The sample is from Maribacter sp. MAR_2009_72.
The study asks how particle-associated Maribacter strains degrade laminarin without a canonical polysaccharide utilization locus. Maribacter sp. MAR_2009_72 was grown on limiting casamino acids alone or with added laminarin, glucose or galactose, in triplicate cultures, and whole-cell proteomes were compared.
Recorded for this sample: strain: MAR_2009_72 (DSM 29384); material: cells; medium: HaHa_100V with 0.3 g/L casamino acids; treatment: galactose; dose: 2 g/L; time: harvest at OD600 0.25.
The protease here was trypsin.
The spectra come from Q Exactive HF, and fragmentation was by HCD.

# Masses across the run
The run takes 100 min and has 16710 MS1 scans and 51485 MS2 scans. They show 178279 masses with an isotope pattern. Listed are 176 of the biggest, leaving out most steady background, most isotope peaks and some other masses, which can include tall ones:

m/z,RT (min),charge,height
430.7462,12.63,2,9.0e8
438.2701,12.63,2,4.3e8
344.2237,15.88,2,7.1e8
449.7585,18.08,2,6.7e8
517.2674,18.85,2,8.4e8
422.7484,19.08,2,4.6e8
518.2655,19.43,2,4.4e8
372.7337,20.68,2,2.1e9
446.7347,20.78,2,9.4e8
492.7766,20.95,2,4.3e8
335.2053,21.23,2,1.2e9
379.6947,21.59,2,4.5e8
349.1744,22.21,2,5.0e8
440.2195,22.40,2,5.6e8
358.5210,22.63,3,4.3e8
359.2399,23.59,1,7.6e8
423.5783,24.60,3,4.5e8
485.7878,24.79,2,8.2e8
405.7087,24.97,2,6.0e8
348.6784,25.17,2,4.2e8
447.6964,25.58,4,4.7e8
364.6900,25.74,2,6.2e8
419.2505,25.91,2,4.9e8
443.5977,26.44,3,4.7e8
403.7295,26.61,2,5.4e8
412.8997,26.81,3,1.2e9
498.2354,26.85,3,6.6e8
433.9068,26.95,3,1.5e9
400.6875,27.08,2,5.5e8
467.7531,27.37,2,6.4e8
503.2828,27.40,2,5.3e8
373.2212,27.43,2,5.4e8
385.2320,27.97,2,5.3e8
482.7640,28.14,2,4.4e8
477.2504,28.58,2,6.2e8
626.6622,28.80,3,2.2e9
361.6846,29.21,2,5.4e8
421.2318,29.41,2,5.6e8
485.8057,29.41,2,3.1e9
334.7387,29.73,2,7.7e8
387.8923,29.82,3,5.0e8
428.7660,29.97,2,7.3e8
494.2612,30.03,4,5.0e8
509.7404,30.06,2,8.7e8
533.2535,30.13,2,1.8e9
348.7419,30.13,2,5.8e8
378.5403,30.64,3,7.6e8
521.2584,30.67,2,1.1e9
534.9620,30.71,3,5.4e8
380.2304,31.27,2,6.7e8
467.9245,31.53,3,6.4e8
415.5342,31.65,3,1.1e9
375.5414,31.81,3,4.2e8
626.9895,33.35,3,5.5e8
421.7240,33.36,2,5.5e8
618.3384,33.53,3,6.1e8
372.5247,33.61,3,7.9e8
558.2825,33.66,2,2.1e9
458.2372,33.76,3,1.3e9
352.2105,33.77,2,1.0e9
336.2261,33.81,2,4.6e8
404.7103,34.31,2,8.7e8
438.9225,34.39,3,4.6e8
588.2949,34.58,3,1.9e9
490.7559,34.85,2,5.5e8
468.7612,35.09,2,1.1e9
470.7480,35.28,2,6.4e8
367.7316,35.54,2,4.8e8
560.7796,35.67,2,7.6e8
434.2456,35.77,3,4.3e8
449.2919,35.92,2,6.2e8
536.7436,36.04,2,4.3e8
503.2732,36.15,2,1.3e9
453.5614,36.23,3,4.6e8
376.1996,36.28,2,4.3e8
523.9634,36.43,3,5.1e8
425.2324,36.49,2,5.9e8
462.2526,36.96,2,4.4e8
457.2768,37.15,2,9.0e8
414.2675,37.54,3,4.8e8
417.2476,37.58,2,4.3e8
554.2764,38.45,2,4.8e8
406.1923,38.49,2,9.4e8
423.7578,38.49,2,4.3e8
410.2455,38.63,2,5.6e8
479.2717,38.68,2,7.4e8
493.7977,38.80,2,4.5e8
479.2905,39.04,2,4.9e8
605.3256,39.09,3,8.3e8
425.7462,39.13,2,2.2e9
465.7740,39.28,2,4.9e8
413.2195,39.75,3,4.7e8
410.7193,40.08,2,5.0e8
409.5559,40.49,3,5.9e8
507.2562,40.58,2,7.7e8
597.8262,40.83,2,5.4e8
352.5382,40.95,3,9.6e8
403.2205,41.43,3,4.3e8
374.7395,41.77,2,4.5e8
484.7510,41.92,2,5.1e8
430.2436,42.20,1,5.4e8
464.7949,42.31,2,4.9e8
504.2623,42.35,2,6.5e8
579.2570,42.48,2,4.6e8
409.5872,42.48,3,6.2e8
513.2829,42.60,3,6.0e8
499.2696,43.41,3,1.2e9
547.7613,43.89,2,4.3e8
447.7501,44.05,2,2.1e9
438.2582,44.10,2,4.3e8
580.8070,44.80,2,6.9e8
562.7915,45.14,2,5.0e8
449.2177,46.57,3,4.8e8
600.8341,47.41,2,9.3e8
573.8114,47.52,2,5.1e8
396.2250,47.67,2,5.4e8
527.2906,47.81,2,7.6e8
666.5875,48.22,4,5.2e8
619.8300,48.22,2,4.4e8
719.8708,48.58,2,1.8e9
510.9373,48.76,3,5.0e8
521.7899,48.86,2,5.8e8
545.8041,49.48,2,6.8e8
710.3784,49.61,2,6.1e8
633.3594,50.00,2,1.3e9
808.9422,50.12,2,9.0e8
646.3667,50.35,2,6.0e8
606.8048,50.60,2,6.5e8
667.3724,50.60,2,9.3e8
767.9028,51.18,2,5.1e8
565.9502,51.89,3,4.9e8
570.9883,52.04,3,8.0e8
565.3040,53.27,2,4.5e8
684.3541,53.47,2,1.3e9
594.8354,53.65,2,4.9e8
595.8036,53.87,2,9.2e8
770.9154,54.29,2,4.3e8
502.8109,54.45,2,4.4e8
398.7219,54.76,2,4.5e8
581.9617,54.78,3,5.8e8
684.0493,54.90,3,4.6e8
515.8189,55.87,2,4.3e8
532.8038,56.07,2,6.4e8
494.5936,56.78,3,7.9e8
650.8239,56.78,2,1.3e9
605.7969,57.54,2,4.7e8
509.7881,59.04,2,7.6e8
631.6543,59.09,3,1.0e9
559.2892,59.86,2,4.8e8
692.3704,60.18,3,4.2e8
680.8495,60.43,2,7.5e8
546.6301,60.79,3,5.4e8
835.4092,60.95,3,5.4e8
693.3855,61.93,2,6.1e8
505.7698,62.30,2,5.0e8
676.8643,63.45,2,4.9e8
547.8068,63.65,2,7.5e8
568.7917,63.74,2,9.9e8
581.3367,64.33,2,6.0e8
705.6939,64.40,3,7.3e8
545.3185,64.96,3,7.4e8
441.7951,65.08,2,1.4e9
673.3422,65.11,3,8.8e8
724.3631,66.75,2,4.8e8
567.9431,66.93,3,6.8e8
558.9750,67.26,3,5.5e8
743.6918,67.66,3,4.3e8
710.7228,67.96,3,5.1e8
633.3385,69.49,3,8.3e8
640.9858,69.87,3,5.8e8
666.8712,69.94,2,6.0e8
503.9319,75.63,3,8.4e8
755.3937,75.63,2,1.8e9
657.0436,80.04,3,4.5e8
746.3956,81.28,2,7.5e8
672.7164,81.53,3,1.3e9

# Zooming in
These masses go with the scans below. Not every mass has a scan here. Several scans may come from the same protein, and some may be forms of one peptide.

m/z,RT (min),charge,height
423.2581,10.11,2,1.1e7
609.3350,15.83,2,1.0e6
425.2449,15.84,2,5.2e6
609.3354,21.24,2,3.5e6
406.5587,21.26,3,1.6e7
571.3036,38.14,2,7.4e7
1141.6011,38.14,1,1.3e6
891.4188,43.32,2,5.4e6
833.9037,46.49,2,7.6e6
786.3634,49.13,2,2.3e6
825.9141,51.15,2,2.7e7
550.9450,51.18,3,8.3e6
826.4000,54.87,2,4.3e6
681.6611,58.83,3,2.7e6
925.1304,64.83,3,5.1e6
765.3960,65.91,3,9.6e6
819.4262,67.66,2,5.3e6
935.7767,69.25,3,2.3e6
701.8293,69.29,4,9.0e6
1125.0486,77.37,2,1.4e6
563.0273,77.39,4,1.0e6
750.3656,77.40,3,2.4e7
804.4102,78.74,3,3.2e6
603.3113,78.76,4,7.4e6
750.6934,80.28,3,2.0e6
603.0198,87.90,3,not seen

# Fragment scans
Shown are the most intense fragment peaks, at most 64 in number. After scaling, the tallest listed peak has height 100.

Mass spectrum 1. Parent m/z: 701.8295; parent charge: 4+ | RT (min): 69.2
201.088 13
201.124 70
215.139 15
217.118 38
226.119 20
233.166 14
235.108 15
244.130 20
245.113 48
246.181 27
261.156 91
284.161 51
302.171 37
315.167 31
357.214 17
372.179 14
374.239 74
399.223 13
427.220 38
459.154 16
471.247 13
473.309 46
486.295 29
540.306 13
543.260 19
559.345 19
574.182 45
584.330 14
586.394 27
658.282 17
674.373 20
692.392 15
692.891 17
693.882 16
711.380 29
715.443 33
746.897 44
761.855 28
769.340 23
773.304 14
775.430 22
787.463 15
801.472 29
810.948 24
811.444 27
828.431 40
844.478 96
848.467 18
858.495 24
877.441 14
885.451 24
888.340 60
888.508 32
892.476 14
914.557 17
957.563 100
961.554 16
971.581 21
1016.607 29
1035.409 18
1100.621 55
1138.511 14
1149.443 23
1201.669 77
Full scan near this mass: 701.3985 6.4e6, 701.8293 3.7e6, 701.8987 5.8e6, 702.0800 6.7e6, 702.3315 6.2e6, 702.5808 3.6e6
Top candidate: KADPMDDDFNYAEEFKTLDLAEVK (99%)
Explained peaks: y2 (246.18), b3 (315.17), y3-H2O (357.21), internal DPMD (459.15), b5 (543.26), y5 (559.35), internal PMDDD (574.18), b6 (658.28), y6 (674.37), y12^2 (711.38), y13^2 (746.90), y7 (787.46), y14^2 (828.43), y15^2 (885.45), b8 (888.34), y8 (888.51), y9 (1016.61), b9 (1035.41), b10 (1149.44)

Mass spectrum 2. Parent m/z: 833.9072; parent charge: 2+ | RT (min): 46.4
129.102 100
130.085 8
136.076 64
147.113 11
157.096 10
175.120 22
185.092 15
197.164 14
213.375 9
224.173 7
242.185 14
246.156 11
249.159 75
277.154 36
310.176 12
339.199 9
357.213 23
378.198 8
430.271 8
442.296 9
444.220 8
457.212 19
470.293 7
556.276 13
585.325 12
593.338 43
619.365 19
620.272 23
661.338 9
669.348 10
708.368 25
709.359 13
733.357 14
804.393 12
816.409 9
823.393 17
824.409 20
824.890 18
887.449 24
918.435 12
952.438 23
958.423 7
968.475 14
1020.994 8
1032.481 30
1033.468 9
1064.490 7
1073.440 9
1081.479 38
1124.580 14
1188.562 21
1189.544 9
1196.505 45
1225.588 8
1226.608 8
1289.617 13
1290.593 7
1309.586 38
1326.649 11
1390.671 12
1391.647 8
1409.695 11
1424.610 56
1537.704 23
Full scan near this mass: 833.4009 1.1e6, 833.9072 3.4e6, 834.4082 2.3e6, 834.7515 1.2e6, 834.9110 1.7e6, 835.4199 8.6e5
Top candidate: LYTTGVNNALYM[+15.9949]YK (99%)
Explained peaks: y1-H2O (129.10), y1-NH3 (130.09), Y immonium (136.08), y1 (147.11), a2 (249.16), b2 (277.15), y2 (310.18), b3 (378.20), y3 (457.21), y4-CH4SO (556.28), y4 (620.27), y5 (733.36), y6 (804.39), p-H2O^2 (824.89), y7 (918.44), y8-CH4SO (968.48), y8 (1032.48), y10 (1188.56), y11 (1289.62), y12 (1390.67)
Probable co-eluting peptide: KLDLDEEDDYAIAR, 2+, precursor 833.40. Ions: y1 (175.12), b2 (242.19), y2 (246.16), b3 (357.21), b4 (470.29), b5 (585.33), y5 (593.34), y6 (708.37), y7 (823.39), y8 (952.44), y9 (1081.48), y10 (1196.51), y11 (1309.59), y12 (1424.61), y13 (1537.70)

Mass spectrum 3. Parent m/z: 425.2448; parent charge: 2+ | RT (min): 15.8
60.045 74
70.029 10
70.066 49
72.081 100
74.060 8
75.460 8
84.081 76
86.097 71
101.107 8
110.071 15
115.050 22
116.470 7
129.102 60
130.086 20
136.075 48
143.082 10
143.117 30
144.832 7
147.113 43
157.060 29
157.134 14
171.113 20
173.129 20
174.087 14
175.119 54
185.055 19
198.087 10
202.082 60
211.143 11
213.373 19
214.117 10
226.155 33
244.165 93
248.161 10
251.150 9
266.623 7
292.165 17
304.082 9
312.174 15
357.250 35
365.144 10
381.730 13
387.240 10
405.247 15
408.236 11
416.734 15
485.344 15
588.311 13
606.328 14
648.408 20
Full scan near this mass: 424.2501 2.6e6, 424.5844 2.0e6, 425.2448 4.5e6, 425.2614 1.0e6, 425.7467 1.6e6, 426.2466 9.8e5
Top candidate: SNYKLPK (99%)
Explained peaks: a1 (60.05), P immonium (70.07), K-NH3 immonium (84.08), L/I immonium (86.10), K immonium (101.11), y1-H2O (129.10), y1-NH3 (130.09), Y immonium (136.08), y1 (147.11), a2 (174.09), b2-NH3 (185.06), b2 (202.08), internal LP (211.14), y2-H2O (226.16), y2 (244.17), internal YK (292.17), y3 (357.25), b3 (365.14), y6^2 (381.73), internal YKL (405.25), p-NH3^2 (416.73), y4 (485.34), b5-H2O (588.31), b5 (606.33), y5 (648.41)

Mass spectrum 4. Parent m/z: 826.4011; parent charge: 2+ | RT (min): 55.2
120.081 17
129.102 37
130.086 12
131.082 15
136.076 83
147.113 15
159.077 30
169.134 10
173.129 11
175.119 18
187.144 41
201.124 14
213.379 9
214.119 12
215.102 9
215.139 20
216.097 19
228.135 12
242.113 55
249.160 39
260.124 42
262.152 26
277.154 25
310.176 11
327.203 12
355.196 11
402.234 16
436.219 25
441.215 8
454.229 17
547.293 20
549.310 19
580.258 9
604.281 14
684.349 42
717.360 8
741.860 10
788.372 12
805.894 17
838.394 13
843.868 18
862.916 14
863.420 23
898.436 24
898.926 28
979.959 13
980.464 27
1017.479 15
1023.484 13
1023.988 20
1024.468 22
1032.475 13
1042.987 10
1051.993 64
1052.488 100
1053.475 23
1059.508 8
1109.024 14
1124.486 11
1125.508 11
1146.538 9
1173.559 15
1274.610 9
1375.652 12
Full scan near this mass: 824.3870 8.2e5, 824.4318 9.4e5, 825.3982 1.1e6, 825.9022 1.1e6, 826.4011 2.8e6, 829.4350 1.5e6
Compared with scan 2, the neutral mass is about 15.01 Da lighter. The peaks in common include scan 2's b2, y1 and y2. Moved by the same mass: scan 2's y8 to 1017.48, y10 to 1173.56, y11 to 1274.61, y12 to 1375.65.
Top candidate: LYTTGVN[+0.9840]NALYMYK (50%) / LYTTGVNN[+0.9840]ALYMYK (45%)
The peaks do not settle the modification site.
Explained peaks (top candidate): y1-H2O (129.10), y1-NH3 (130.09), Y immonium (136.08), y1 (147.11), a2 (249.16), b2 (277.15), y2 (310.18), y3 (441.22), y4 (604.28), y5 (717.36), y8 (1017.48), y10 (1173.56), y11 (1274.61), y12 (1375.65)

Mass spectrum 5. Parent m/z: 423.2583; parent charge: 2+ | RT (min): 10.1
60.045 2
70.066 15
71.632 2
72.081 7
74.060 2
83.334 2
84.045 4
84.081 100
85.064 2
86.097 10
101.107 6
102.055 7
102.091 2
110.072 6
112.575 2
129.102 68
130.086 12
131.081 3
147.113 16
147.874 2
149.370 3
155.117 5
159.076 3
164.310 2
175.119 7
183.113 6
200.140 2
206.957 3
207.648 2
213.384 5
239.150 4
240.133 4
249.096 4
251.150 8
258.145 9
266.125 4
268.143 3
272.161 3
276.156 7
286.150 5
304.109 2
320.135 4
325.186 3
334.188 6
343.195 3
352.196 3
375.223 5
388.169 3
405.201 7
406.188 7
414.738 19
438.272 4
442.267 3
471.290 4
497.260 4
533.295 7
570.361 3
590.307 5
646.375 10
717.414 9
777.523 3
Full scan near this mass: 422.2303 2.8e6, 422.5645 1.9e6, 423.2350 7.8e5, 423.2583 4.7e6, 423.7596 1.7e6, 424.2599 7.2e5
Top candidate: KALSAVEK (99%)
Explained peaks: S immonium (60.05), V immonium (72.08), E-H2O immonium (84.05), K-NH3 immonium (84.08), L/I immonium (86.10), a1 (101.11), E immonium (102.06), y1-H2O (129.10), y1-NH3 (130.09), y1 (147.11), b2-NH3 (183.11), b2 (200.14), y2-H2O (258.15), internal ALS (272.16), y2 (276.16), internal ALSA (343.20), y3 (375.22), p-NH3^2 (414.74), b5 (471.29), y5 (533.30), b6 (570.36), y6 (646.38), y7 (717.41)

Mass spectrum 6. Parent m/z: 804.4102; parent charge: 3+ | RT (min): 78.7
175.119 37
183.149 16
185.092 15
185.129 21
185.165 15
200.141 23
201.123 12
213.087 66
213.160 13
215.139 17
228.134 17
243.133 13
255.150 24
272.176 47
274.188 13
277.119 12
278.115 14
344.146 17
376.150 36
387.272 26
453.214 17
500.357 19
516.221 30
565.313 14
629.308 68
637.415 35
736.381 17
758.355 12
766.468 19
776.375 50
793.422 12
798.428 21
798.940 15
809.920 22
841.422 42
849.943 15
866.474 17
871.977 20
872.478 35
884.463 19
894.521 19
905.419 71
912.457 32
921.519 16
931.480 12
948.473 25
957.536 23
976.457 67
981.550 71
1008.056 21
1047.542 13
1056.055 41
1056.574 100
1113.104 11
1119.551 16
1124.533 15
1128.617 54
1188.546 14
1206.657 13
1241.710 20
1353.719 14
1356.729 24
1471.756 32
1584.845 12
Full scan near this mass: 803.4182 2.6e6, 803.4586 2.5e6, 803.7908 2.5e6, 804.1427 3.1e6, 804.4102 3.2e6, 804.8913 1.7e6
Top candidate: WLTDYIHQFGIDGFRVDTVK selected as M+1 (70%) / something else (30%)
Explained peaks: a2 (272.18), y14^2 (809.92), y15^2 (866.47), y8 (921.52), y11 (1206.66), y12 (1353.72)

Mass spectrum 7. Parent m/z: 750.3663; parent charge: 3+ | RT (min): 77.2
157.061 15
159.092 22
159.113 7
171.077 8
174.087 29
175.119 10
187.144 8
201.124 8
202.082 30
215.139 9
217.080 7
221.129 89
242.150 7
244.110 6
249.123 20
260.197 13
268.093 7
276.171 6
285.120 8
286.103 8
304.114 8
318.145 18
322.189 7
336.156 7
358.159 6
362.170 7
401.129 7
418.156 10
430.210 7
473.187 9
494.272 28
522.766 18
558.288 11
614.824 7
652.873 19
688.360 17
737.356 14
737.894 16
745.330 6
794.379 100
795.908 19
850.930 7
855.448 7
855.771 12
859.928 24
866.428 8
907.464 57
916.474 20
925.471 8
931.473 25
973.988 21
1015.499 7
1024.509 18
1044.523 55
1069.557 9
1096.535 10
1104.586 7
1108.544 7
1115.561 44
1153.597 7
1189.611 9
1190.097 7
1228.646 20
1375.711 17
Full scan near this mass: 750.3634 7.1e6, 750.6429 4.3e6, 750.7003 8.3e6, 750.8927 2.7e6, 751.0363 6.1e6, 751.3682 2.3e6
Top candidate: NSTDLEDVFLAHIGGADTFAR (99%)
Explained peaks: a2 (174.09), y1 (175.12), b2 (202.08), internal TD (217.08), internal TF-CO (221.13), internal TF (249.12), b3-H2O (285.12), b3-NH3 (286.10), internal STD (304.11), internal LAH (322.19), internal DLE (358.16), internal DVF (362.17), b4-NH3 (401.13), b4 (418.16), internal DLED (473.19), y4 (494.27), y10^2 (522.77), y11^2 (558.29), y12^2 (614.82), y13^2 (688.36), y7 (737.36), y14^2 (737.89), y8 (794.38), y16-H2O^2 (850.93), y16^2 (859.93), y9 (907.46), y17^2 (916.47), y18^2 (973.99), y19-H2O^2 (1015.50), y19^2 (1024.51), y10 (1044.52), y11 (1115.56), y12 (1228.65), y13 (1375.71)

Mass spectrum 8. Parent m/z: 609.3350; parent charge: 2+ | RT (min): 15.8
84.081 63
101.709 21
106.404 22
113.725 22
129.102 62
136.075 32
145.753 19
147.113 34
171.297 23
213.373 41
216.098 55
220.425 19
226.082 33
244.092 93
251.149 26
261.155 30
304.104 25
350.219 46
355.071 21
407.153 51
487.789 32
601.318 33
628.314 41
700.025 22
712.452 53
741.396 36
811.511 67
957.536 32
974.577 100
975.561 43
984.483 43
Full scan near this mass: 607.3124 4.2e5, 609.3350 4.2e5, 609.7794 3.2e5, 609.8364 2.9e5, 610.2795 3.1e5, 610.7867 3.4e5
Top candidate: NEYVVRPVNK (99%)
Explained peaks: K-NH3 immonium (84.08), y1-H2O (129.10), Y immonium (136.08), y1 (147.11), a2 (216.10), b2-H2O (226.08), b2 (244.09), y2 (261.16), b3 (407.15), y8^2 (487.79), y6 (712.45), y7 (811.51), y8-NH3 (957.54), y8 (974.58)

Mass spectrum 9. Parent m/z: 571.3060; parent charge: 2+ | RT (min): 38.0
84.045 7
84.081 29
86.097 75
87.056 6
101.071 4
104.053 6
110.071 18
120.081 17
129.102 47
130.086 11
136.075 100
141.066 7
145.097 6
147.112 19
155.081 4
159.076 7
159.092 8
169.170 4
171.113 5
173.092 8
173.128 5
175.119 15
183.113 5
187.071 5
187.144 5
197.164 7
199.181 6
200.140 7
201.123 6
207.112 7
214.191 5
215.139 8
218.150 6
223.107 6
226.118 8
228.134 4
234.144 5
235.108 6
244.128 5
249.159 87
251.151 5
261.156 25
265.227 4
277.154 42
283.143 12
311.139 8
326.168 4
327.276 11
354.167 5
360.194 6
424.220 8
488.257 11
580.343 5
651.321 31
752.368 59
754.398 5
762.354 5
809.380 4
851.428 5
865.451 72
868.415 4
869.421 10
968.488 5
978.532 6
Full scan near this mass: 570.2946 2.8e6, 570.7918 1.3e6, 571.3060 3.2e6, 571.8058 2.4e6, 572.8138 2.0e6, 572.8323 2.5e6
Top candidate: YLLTYQNAR (99%)
Explained peaks: Q-NH3 immonium (84.05), L/I immonium (86.10), N immonium (87.06), Q immonium (101.07), Y immonium (136.08), y1 (175.12), internal LT-CO (187.14), internal LT (215.14), a2 (249.16), b2 (277.15), y3 (360.19), y7-H2O^2 (424.22), y4 (488.26), y5 (651.32), y6 (752.37), y7 (865.45), y8 (978.53)

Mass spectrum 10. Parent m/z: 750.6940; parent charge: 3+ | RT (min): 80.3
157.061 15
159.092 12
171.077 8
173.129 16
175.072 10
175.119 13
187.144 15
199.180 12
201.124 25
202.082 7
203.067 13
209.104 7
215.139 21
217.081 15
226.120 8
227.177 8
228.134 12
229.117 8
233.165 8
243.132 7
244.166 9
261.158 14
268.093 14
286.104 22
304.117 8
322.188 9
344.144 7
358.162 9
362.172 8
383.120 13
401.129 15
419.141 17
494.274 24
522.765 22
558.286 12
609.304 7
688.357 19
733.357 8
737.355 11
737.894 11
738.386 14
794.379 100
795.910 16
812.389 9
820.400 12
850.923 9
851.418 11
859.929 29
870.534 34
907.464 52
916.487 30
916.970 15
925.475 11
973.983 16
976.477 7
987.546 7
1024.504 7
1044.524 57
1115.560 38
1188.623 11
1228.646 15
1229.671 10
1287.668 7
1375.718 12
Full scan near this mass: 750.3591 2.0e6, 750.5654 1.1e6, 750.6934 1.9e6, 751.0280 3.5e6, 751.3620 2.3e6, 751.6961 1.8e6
Relative to scan 7, the neutral mass is about 0.98 Da heavier. Recurring here: that scan's y11^2, y12, y13, y13^2, y14^2, y16^2, y18^2 and y19^2. Moved by the same mass: scan 7's b2 to 203.07, b4 to 419.14.
Top candidate: N[+0.9840]STDLEDVFLAHIGGADTFAR (95%)
Explained peaks: a2 (175.07), y1 (175.12), internal DL-CO (201.12), b2 (203.07), internal AH (209.10), internal LE-CO (215.14), internal TD (217.08), internal IGG (228.13), internal DL (229.12), internal FL-CO (233.17), internal LE (243.13), internal FL (261.16), b3-H2O (286.10), b3 (304.12), internal LAH (322.19), internal EDV (344.14), internal DLE (358.16), internal DVF (362.17), b4-H2O (401.13), b4 (419.14), y4 (494.27), y10^2 (522.77), y11^2 (558.29), y5 (609.30), y13^2 (688.36), y7 (737.36), y14^2 (737.89), y8 (794.38), b16-H2O^2 (812.39), y16-H2O^2 (850.92), y16-NH3^2 (851.42), y16^2 (859.93), y9 (907.46), y18^2 (973.98), y19^2 (1024.50), y10 (1044.52), y11 (1115.56), y12 (1228.65), y13 (1375.72)

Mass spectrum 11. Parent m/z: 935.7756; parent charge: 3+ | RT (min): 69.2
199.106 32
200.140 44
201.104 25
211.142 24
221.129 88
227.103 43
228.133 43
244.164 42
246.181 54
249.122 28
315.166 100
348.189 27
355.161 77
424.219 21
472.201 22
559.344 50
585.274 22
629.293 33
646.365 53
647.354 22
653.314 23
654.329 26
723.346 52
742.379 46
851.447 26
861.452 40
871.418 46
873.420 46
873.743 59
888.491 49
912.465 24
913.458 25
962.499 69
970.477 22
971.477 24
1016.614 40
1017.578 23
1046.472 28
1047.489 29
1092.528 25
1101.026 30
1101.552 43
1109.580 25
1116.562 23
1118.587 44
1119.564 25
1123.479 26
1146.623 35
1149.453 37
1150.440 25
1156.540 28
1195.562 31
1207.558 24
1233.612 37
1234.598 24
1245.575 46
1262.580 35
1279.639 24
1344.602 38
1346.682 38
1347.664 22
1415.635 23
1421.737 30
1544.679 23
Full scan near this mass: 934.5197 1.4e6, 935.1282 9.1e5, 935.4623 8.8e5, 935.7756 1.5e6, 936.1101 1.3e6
Top candidate: KADPMDDDFNYAEEFKTLDLAEVK selected as M+1 (90%)
Explained peaks: b2 (200.14), y2 (246.18), b3 (315.17), y5 (559.34), y8 (888.49), b19^2 (1123.48), b10 (1149.45), y21^2 (1245.58), y12 (1421.74)

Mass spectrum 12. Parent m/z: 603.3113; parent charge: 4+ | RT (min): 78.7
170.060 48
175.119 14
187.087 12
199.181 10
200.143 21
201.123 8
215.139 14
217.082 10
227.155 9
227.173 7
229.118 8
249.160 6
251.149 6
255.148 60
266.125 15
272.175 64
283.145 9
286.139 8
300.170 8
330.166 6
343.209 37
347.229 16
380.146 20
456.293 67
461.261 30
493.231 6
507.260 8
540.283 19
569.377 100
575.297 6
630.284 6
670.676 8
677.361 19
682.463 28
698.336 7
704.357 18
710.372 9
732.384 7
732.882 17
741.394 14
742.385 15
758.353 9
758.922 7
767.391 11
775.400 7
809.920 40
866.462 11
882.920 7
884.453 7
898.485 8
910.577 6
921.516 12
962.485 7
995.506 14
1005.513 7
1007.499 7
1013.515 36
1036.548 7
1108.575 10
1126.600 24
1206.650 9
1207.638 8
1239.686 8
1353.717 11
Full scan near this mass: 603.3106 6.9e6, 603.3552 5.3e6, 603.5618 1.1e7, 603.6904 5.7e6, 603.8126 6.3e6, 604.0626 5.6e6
Top candidate: WLTDYIHQFGIDGFRVDTVK (99%)
Explained peaks: a2 (272.18), internal GID (286.14), b2 (300.17), internal LTD (330.17), y3 (347.23), internal TDY (380.15), y8^2 (461.26), internal LTDY (493.23), y14^3 (540.28), y17^3 (670.68), y12^2 (677.36), y18^3 (704.36), y13-H2O^2 (732.38), y13-NH3^2 (732.88), y13^2 (741.39), y14^2 (809.92), y15^2 (866.46), y8 (921.52), y17^2 (1005.51), y9 (1036.55), y11 (1206.65), y12 (1353.72)
Probable co-eluting peptide: EIDKELGIDLIILAPR, 3+, precursor 603.36. Ions: y1 (175.12), y3 (343.21), y4 (456.29), y5 (569.38), y6 (682.46), b8 (898.49), y8 (910.58), b9 (1013.52), b10 (1126.60), b11 (1239.69)

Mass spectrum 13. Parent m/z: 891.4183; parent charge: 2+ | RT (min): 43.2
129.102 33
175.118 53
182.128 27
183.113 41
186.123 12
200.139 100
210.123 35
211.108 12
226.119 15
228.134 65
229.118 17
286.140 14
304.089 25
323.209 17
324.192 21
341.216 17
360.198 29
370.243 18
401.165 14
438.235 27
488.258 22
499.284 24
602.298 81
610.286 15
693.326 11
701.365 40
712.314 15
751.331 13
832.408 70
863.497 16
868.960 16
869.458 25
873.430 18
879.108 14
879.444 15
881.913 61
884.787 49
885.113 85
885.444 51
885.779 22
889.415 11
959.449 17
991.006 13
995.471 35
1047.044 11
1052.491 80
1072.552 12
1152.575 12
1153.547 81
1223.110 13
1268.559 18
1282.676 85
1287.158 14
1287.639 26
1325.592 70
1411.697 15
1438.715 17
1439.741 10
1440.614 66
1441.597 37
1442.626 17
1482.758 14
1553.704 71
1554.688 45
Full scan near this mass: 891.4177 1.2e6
Top candidate: QVLDGDTGYMVNQGQR selected as M+1 (99%)
Explained peaks: y1 (175.12), a2 (200.14), b2-H2O (210.12), b2-NH3 (211.11), b2 (228.13), internal LD (229.12), internal LDG (286.14), b3-H2O (323.21), b3-NH3 (324.19), b3 (341.22), y3 (360.20), internal LDGD (401.17), b4-H2O (438.24), y4 (488.26), y5 (602.30), b6-H2O (610.29), y6 (701.37), b7-NH3 (712.31), y7 (832.41), p-H2O^2 (881.91), y8 (995.47), y9 (1052.49), y10 (1153.55), y11 (1268.56), y12 (1325.59), y13 (1440.61), y14 (1553.70)

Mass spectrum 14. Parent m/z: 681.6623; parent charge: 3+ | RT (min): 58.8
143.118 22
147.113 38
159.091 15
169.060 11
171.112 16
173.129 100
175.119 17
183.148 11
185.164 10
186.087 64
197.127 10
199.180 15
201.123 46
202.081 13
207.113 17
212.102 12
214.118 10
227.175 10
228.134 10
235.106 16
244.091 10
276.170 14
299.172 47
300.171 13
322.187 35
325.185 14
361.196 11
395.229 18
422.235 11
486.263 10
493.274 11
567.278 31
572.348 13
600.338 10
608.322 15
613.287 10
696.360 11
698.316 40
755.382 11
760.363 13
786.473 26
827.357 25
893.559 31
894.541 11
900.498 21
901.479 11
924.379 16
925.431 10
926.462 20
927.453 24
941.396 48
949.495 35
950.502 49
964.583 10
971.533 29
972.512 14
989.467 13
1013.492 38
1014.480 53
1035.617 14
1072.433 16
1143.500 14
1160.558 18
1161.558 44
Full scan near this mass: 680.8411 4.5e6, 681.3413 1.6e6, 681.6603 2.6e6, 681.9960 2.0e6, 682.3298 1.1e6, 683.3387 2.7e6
Top candidate: KFPNLSVNAMNEMGDTFK (99%)
Explained peaks: y1 (147.11), b2 (276.17), internal PNL (325.19), y3 (395.23), b9^2 (486.26), y5 (567.28), y6 (698.32), y7 (827.36), b8 (900.50), y8-NH3 (924.38), y8 (941.40), b9 (971.53), y9 (1072.43)

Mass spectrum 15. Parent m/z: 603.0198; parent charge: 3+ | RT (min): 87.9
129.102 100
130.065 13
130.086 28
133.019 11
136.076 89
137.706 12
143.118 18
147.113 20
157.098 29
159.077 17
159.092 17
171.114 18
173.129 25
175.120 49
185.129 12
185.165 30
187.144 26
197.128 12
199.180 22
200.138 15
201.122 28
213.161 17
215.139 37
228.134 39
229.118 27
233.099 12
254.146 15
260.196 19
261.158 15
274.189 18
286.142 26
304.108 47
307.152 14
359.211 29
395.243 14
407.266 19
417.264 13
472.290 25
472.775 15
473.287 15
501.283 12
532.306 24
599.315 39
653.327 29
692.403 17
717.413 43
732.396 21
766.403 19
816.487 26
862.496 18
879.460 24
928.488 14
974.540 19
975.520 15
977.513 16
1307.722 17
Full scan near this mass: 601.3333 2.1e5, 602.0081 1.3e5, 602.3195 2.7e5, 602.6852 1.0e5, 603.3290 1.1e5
Top candidate: HRPVGLGVQGLADVFIK selected as M+1 (99%)
Explained peaks: y1-H2O (129.10), y1-NH3 (130.09), y1 (147.11), y2 (260.20), b7^2 (359.21), y3 (407.27), b9^2 (472.78), b10^2 (501.28), y6 (692.40), b7 (717.41), b8 (816.49), y8 (862.50)

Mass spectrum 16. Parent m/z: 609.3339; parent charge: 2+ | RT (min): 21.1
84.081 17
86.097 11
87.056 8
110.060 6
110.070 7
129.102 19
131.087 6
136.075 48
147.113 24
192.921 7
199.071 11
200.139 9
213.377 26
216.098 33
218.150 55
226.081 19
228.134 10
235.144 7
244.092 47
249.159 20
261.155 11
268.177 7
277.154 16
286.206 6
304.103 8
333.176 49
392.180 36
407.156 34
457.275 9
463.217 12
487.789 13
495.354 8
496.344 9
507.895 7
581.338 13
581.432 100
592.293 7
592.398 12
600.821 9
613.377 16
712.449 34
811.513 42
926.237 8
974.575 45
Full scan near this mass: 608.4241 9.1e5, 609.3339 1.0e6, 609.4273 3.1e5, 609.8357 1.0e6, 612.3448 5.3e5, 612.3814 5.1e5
The same precursor as scan 8, but 5 min later. The peaks in common include that scan's b2, b3, y1, y2, y6, y7, y8 and y8^2.
Top candidate: NEYVVRPVNK (99%)
Explained peaks: K-NH3 immonium (84.08), a1 (87.06), y1-H2O (129.10), Y immonium (136.08), y1 (147.11), a2 (216.10), b2-H2O (226.08), b2 (244.09), y2 (261.16), internal EYV (392.18), b3 (407.16), y4 (457.28), y8^2 (487.79), p-NH3^2 (600.82), y5 (613.38), y6 (712.45), y7 (811.51), y8 (974.58)

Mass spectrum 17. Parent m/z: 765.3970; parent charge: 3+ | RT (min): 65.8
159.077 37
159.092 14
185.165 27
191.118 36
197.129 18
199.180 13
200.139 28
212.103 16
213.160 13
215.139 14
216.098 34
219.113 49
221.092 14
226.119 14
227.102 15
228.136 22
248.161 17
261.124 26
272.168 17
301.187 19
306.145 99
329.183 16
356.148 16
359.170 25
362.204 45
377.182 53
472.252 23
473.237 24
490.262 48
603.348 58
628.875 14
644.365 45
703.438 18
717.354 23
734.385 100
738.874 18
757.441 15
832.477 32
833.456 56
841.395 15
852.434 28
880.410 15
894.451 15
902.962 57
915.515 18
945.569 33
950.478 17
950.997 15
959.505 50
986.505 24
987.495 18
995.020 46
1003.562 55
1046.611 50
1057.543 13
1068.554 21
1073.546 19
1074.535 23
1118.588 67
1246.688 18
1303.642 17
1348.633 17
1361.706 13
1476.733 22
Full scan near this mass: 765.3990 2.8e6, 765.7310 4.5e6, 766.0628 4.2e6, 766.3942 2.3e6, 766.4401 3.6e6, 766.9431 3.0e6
Top candidate: SAFALTNIDDKN[+0.9840]GLVMLQNTK (99%)
Explained peaks: b2 (159.08), internal LV-CO (185.17), internal AF-CO (191.12), internal LT-H2O (197.13), internal NI-CO (200.14), internal LV (213.16), internal LT (215.14), internal TN (216.10), internal AF (219.11), internal NI (228.14), y2 (248.16), b3 (306.15), internal LTN (329.18), b4-H2O (359.17), y3 (362.20), b4 (377.18), b5-H2O (472.25), y4-NH3 (473.24), b5 (490.26), y5 (603.35), y6-NH3 (717.35), y6 (734.39), y13^2 (738.87), y7 (833.46), y15^2 (852.43), b17-NH3^2 (894.45), b17^2 (902.96), y17-NH3^2 (951.00), y17^2 (959.51), y18-NH3^2 (986.51), y18^2 (995.02), y9 (1003.56), y19^2 (1068.55), b20^2 (1074.54), y10 (1118.59), y11 (1246.69), b13 (1348.63), y12 (1361.71), y13 (1476.73)

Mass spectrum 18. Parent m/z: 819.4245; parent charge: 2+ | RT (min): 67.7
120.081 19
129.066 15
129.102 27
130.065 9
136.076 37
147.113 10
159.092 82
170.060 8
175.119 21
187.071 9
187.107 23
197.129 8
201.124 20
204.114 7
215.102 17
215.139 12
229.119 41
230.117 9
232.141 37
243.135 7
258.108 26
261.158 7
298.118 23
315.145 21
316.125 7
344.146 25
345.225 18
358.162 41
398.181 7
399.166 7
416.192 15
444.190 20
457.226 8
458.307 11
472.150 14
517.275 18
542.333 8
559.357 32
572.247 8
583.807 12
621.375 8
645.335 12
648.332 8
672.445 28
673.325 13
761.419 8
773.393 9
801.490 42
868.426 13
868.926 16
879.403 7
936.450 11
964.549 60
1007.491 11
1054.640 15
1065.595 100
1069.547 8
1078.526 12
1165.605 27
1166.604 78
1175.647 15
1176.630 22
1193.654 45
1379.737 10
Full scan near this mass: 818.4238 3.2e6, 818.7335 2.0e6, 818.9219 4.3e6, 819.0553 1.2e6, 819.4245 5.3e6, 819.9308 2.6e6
Top candidate: AGEWQTYEITLIGR selected as M+1 (99%)
Explained peaks: b2 (129.07), Y immonium (136.08), W immonium (159.09), y1 (175.12), internal GE (187.07), internal IT-H2O (197.13), internal IT (215.14), y2 (232.14), internal EI (243.14), b3 (258.11), internal WQ (315.15), y3 (345.23), a4 (416.19), b4 (444.19), y4 (458.31), y5-NH3 (542.33), y5 (559.36), b5 (572.25), y6 (672.45), y7 (801.49), y8 (964.55), y9 (1065.60), y10-H2O (1175.65), y10-NH3 (1176.63), y10 (1193.65), y11 (1379.74)

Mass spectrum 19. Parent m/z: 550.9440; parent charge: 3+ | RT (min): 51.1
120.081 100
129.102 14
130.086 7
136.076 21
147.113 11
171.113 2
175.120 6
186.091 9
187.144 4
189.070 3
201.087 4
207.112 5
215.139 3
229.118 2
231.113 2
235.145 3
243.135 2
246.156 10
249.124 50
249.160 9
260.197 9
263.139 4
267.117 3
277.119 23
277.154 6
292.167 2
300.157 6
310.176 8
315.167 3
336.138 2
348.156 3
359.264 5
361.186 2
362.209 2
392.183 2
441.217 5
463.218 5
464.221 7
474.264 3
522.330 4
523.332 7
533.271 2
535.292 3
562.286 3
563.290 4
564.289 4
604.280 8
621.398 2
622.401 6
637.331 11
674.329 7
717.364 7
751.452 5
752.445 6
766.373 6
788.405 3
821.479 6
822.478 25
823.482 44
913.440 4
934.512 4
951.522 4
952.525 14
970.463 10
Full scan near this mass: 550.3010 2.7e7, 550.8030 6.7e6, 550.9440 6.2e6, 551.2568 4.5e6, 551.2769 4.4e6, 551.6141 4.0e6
Compared with scan 2, the neutral mass is about 15.99 Da lighter. Recurring here: scan 2's b2, y1 and y2. Shifted by that mass: scan 2's y3 to 441.22, y4 to 604.28, y5 to 717.36, y6 to 788.41.
Top candidate: LYTTGVNNALYMYK (90%)
Explained peaks: y1-H2O (129.10), y1-NH3 (130.09), Y immonium (136.08), y1 (147.11), a2 (249.16), b2 (277.15), y2-H2O (292.17), y2 (310.18), y3 (441.22), y4 (604.28), y5 (717.36), y6 (788.41)

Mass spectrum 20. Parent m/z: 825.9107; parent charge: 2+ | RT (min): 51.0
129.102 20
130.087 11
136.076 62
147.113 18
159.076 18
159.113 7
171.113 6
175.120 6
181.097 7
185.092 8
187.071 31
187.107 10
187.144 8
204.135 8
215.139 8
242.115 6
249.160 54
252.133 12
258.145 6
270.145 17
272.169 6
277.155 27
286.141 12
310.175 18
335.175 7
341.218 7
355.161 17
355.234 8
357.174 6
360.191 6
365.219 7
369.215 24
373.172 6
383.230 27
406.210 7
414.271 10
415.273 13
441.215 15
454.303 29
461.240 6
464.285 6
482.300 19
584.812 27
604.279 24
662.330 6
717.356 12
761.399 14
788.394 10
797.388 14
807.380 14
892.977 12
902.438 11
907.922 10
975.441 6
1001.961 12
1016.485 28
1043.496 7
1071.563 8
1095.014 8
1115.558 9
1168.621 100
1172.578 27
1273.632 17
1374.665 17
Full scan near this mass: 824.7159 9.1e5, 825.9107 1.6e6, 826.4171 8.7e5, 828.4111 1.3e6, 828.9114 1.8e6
The same neutral mass as scan 19, in a different charge state and at about the same time. Recurring here: scan 19's b2, y1, y2, y3, y4, y5 and y6.
Top candidate: LYTTGVNNALYMYK (99%)
Explained peaks: y1-H2O (129.10), y1-NH3 (130.09), Y immonium (136.08), y1 (147.11), a2 (249.16), internal TGV (258.15), b2 (277.16), y2 (310.18), b3-H2O (360.19), y3 (441.22), b4-H2O (461.24), y4 (604.28), y5 (717.36), y6 (788.39), y7 (902.44), y8 (1016.49), y9 (1115.56), y10 (1172.58), y11 (1273.63), y12 (1374.67)

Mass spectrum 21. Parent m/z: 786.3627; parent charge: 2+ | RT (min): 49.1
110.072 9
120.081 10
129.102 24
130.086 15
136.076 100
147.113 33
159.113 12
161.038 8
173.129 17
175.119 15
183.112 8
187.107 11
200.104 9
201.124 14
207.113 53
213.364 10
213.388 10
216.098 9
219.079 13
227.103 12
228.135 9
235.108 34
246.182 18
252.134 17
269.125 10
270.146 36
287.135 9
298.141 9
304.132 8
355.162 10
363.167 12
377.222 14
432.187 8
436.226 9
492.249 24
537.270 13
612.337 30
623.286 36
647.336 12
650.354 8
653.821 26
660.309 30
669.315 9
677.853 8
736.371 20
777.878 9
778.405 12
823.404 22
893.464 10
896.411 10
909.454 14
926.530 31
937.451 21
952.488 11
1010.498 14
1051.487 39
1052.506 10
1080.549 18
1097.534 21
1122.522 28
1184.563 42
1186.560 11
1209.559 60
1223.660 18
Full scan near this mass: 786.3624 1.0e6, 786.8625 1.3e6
Top candidate: YAQSANNSIMDMVK (99%)
Explained peaks: y1-H2O (129.10), y1-NH3 (130.09), Y immonium (136.08), y1 (147.11), internal SI-CO (173.13), internal SI-H2O (183.11), internal AQ (200.10), internal SI (201.12), a2 (207.11), internal QS (216.10), b2 (235.11), y2 (246.18), internal AQS-H2O (269.13), internal AQS (287.14), b3 (363.17), y3 (377.22), b4-H2O (432.19), y4 (492.25), y5 (623.29), y12-H2O^2 (660.31), y12^2 (669.32), y6 (736.37), y7 (823.40), y8 (937.45), y9 (1051.49), y10 (1122.52), y11 (1209.56)

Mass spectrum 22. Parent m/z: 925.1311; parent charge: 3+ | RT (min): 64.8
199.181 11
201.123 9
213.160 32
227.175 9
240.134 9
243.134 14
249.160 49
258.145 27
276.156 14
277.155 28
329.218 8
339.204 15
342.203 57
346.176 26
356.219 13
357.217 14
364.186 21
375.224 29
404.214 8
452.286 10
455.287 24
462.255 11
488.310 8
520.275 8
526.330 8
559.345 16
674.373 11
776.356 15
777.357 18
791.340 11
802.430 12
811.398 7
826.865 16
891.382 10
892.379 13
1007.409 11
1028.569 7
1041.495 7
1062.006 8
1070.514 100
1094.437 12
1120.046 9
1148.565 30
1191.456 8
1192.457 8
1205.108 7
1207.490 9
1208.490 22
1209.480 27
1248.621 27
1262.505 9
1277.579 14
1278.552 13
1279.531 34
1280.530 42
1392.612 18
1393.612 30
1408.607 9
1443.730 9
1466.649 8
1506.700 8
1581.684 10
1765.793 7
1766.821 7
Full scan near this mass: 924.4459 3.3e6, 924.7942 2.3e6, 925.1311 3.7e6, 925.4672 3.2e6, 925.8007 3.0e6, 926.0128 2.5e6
Top candidate: IYSLGVPTDQTNRDIFYDDAIVEK selected as M+1 (90%)
Explained peaks: a2 (249.16), y2-H2O (258.15), y2 (276.16), b2 (277.16), internal IVE (342.20), b3-H2O (346.18), y3-H2O (357.22), b3 (364.19), y3 (375.22), y4 (488.31), y5 (559.35), y6 (674.37), b18-NH3^2 (1041.50), y18-NH3^2 (1062.01), y18^2 (1070.51), y19^2 (1120.05), y20^2 (1148.57), y21^2 (1205.11), y22^2 (1248.62)

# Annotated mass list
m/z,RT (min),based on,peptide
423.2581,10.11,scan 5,KALSAVEK
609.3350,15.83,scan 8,NEYVVRPVNK
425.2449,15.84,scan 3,SNYKLPK
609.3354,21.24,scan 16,NEYVVRPVNK
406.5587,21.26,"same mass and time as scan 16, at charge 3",NEYVVRPVNK
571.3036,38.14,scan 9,YLLTYQNAR
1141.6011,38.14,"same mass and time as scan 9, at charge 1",YLLTYQNAR
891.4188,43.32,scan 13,QVLDGDTGYMVNQGQR selected as M+1
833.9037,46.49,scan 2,LYTTGVNNALYM[+15.9949]YK
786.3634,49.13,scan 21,YAQSANNSIMDMVK
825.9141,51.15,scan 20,LYTTGVNNALYMYK
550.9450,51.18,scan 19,LYTTGVNNALYMYK
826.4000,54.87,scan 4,LYTTGVN[+0.9840]NALYMYK (site uncertain)
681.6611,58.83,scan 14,KFPNLSVNAMNEMGDTFK
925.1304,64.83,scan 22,IYSLGVPTDQTNRDIFYDDAIVEK selected as M+1
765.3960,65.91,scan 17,SAFALTNIDDKN[+0.9840]GLVMLQNTK
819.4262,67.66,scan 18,AGEWQTYEITLIGR selected as M+1
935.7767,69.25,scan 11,KADPMDDDFNYAEEFKTLDLAEVK selected as M+1
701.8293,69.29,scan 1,KADPMDDDFNYAEEFKTLDLAEVK
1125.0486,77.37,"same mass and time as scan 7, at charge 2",NSTDLEDVFLAHIGGADTFAR
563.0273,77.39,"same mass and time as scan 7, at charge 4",NSTDLEDVFLAHIGGADTFAR
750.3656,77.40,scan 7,NSTDLEDVFLAHIGGADTFAR
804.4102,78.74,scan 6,WLTDYIHQFGIDGFRVDTVK selected as M+1 (uncertain)
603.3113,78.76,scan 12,WLTDYIHQFGIDGFRVDTVK
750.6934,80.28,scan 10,N[+0.9840]STDLEDVFLAHIGGADTFAR
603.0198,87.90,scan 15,HRPVGLGVQGLADVFIK selected as M+1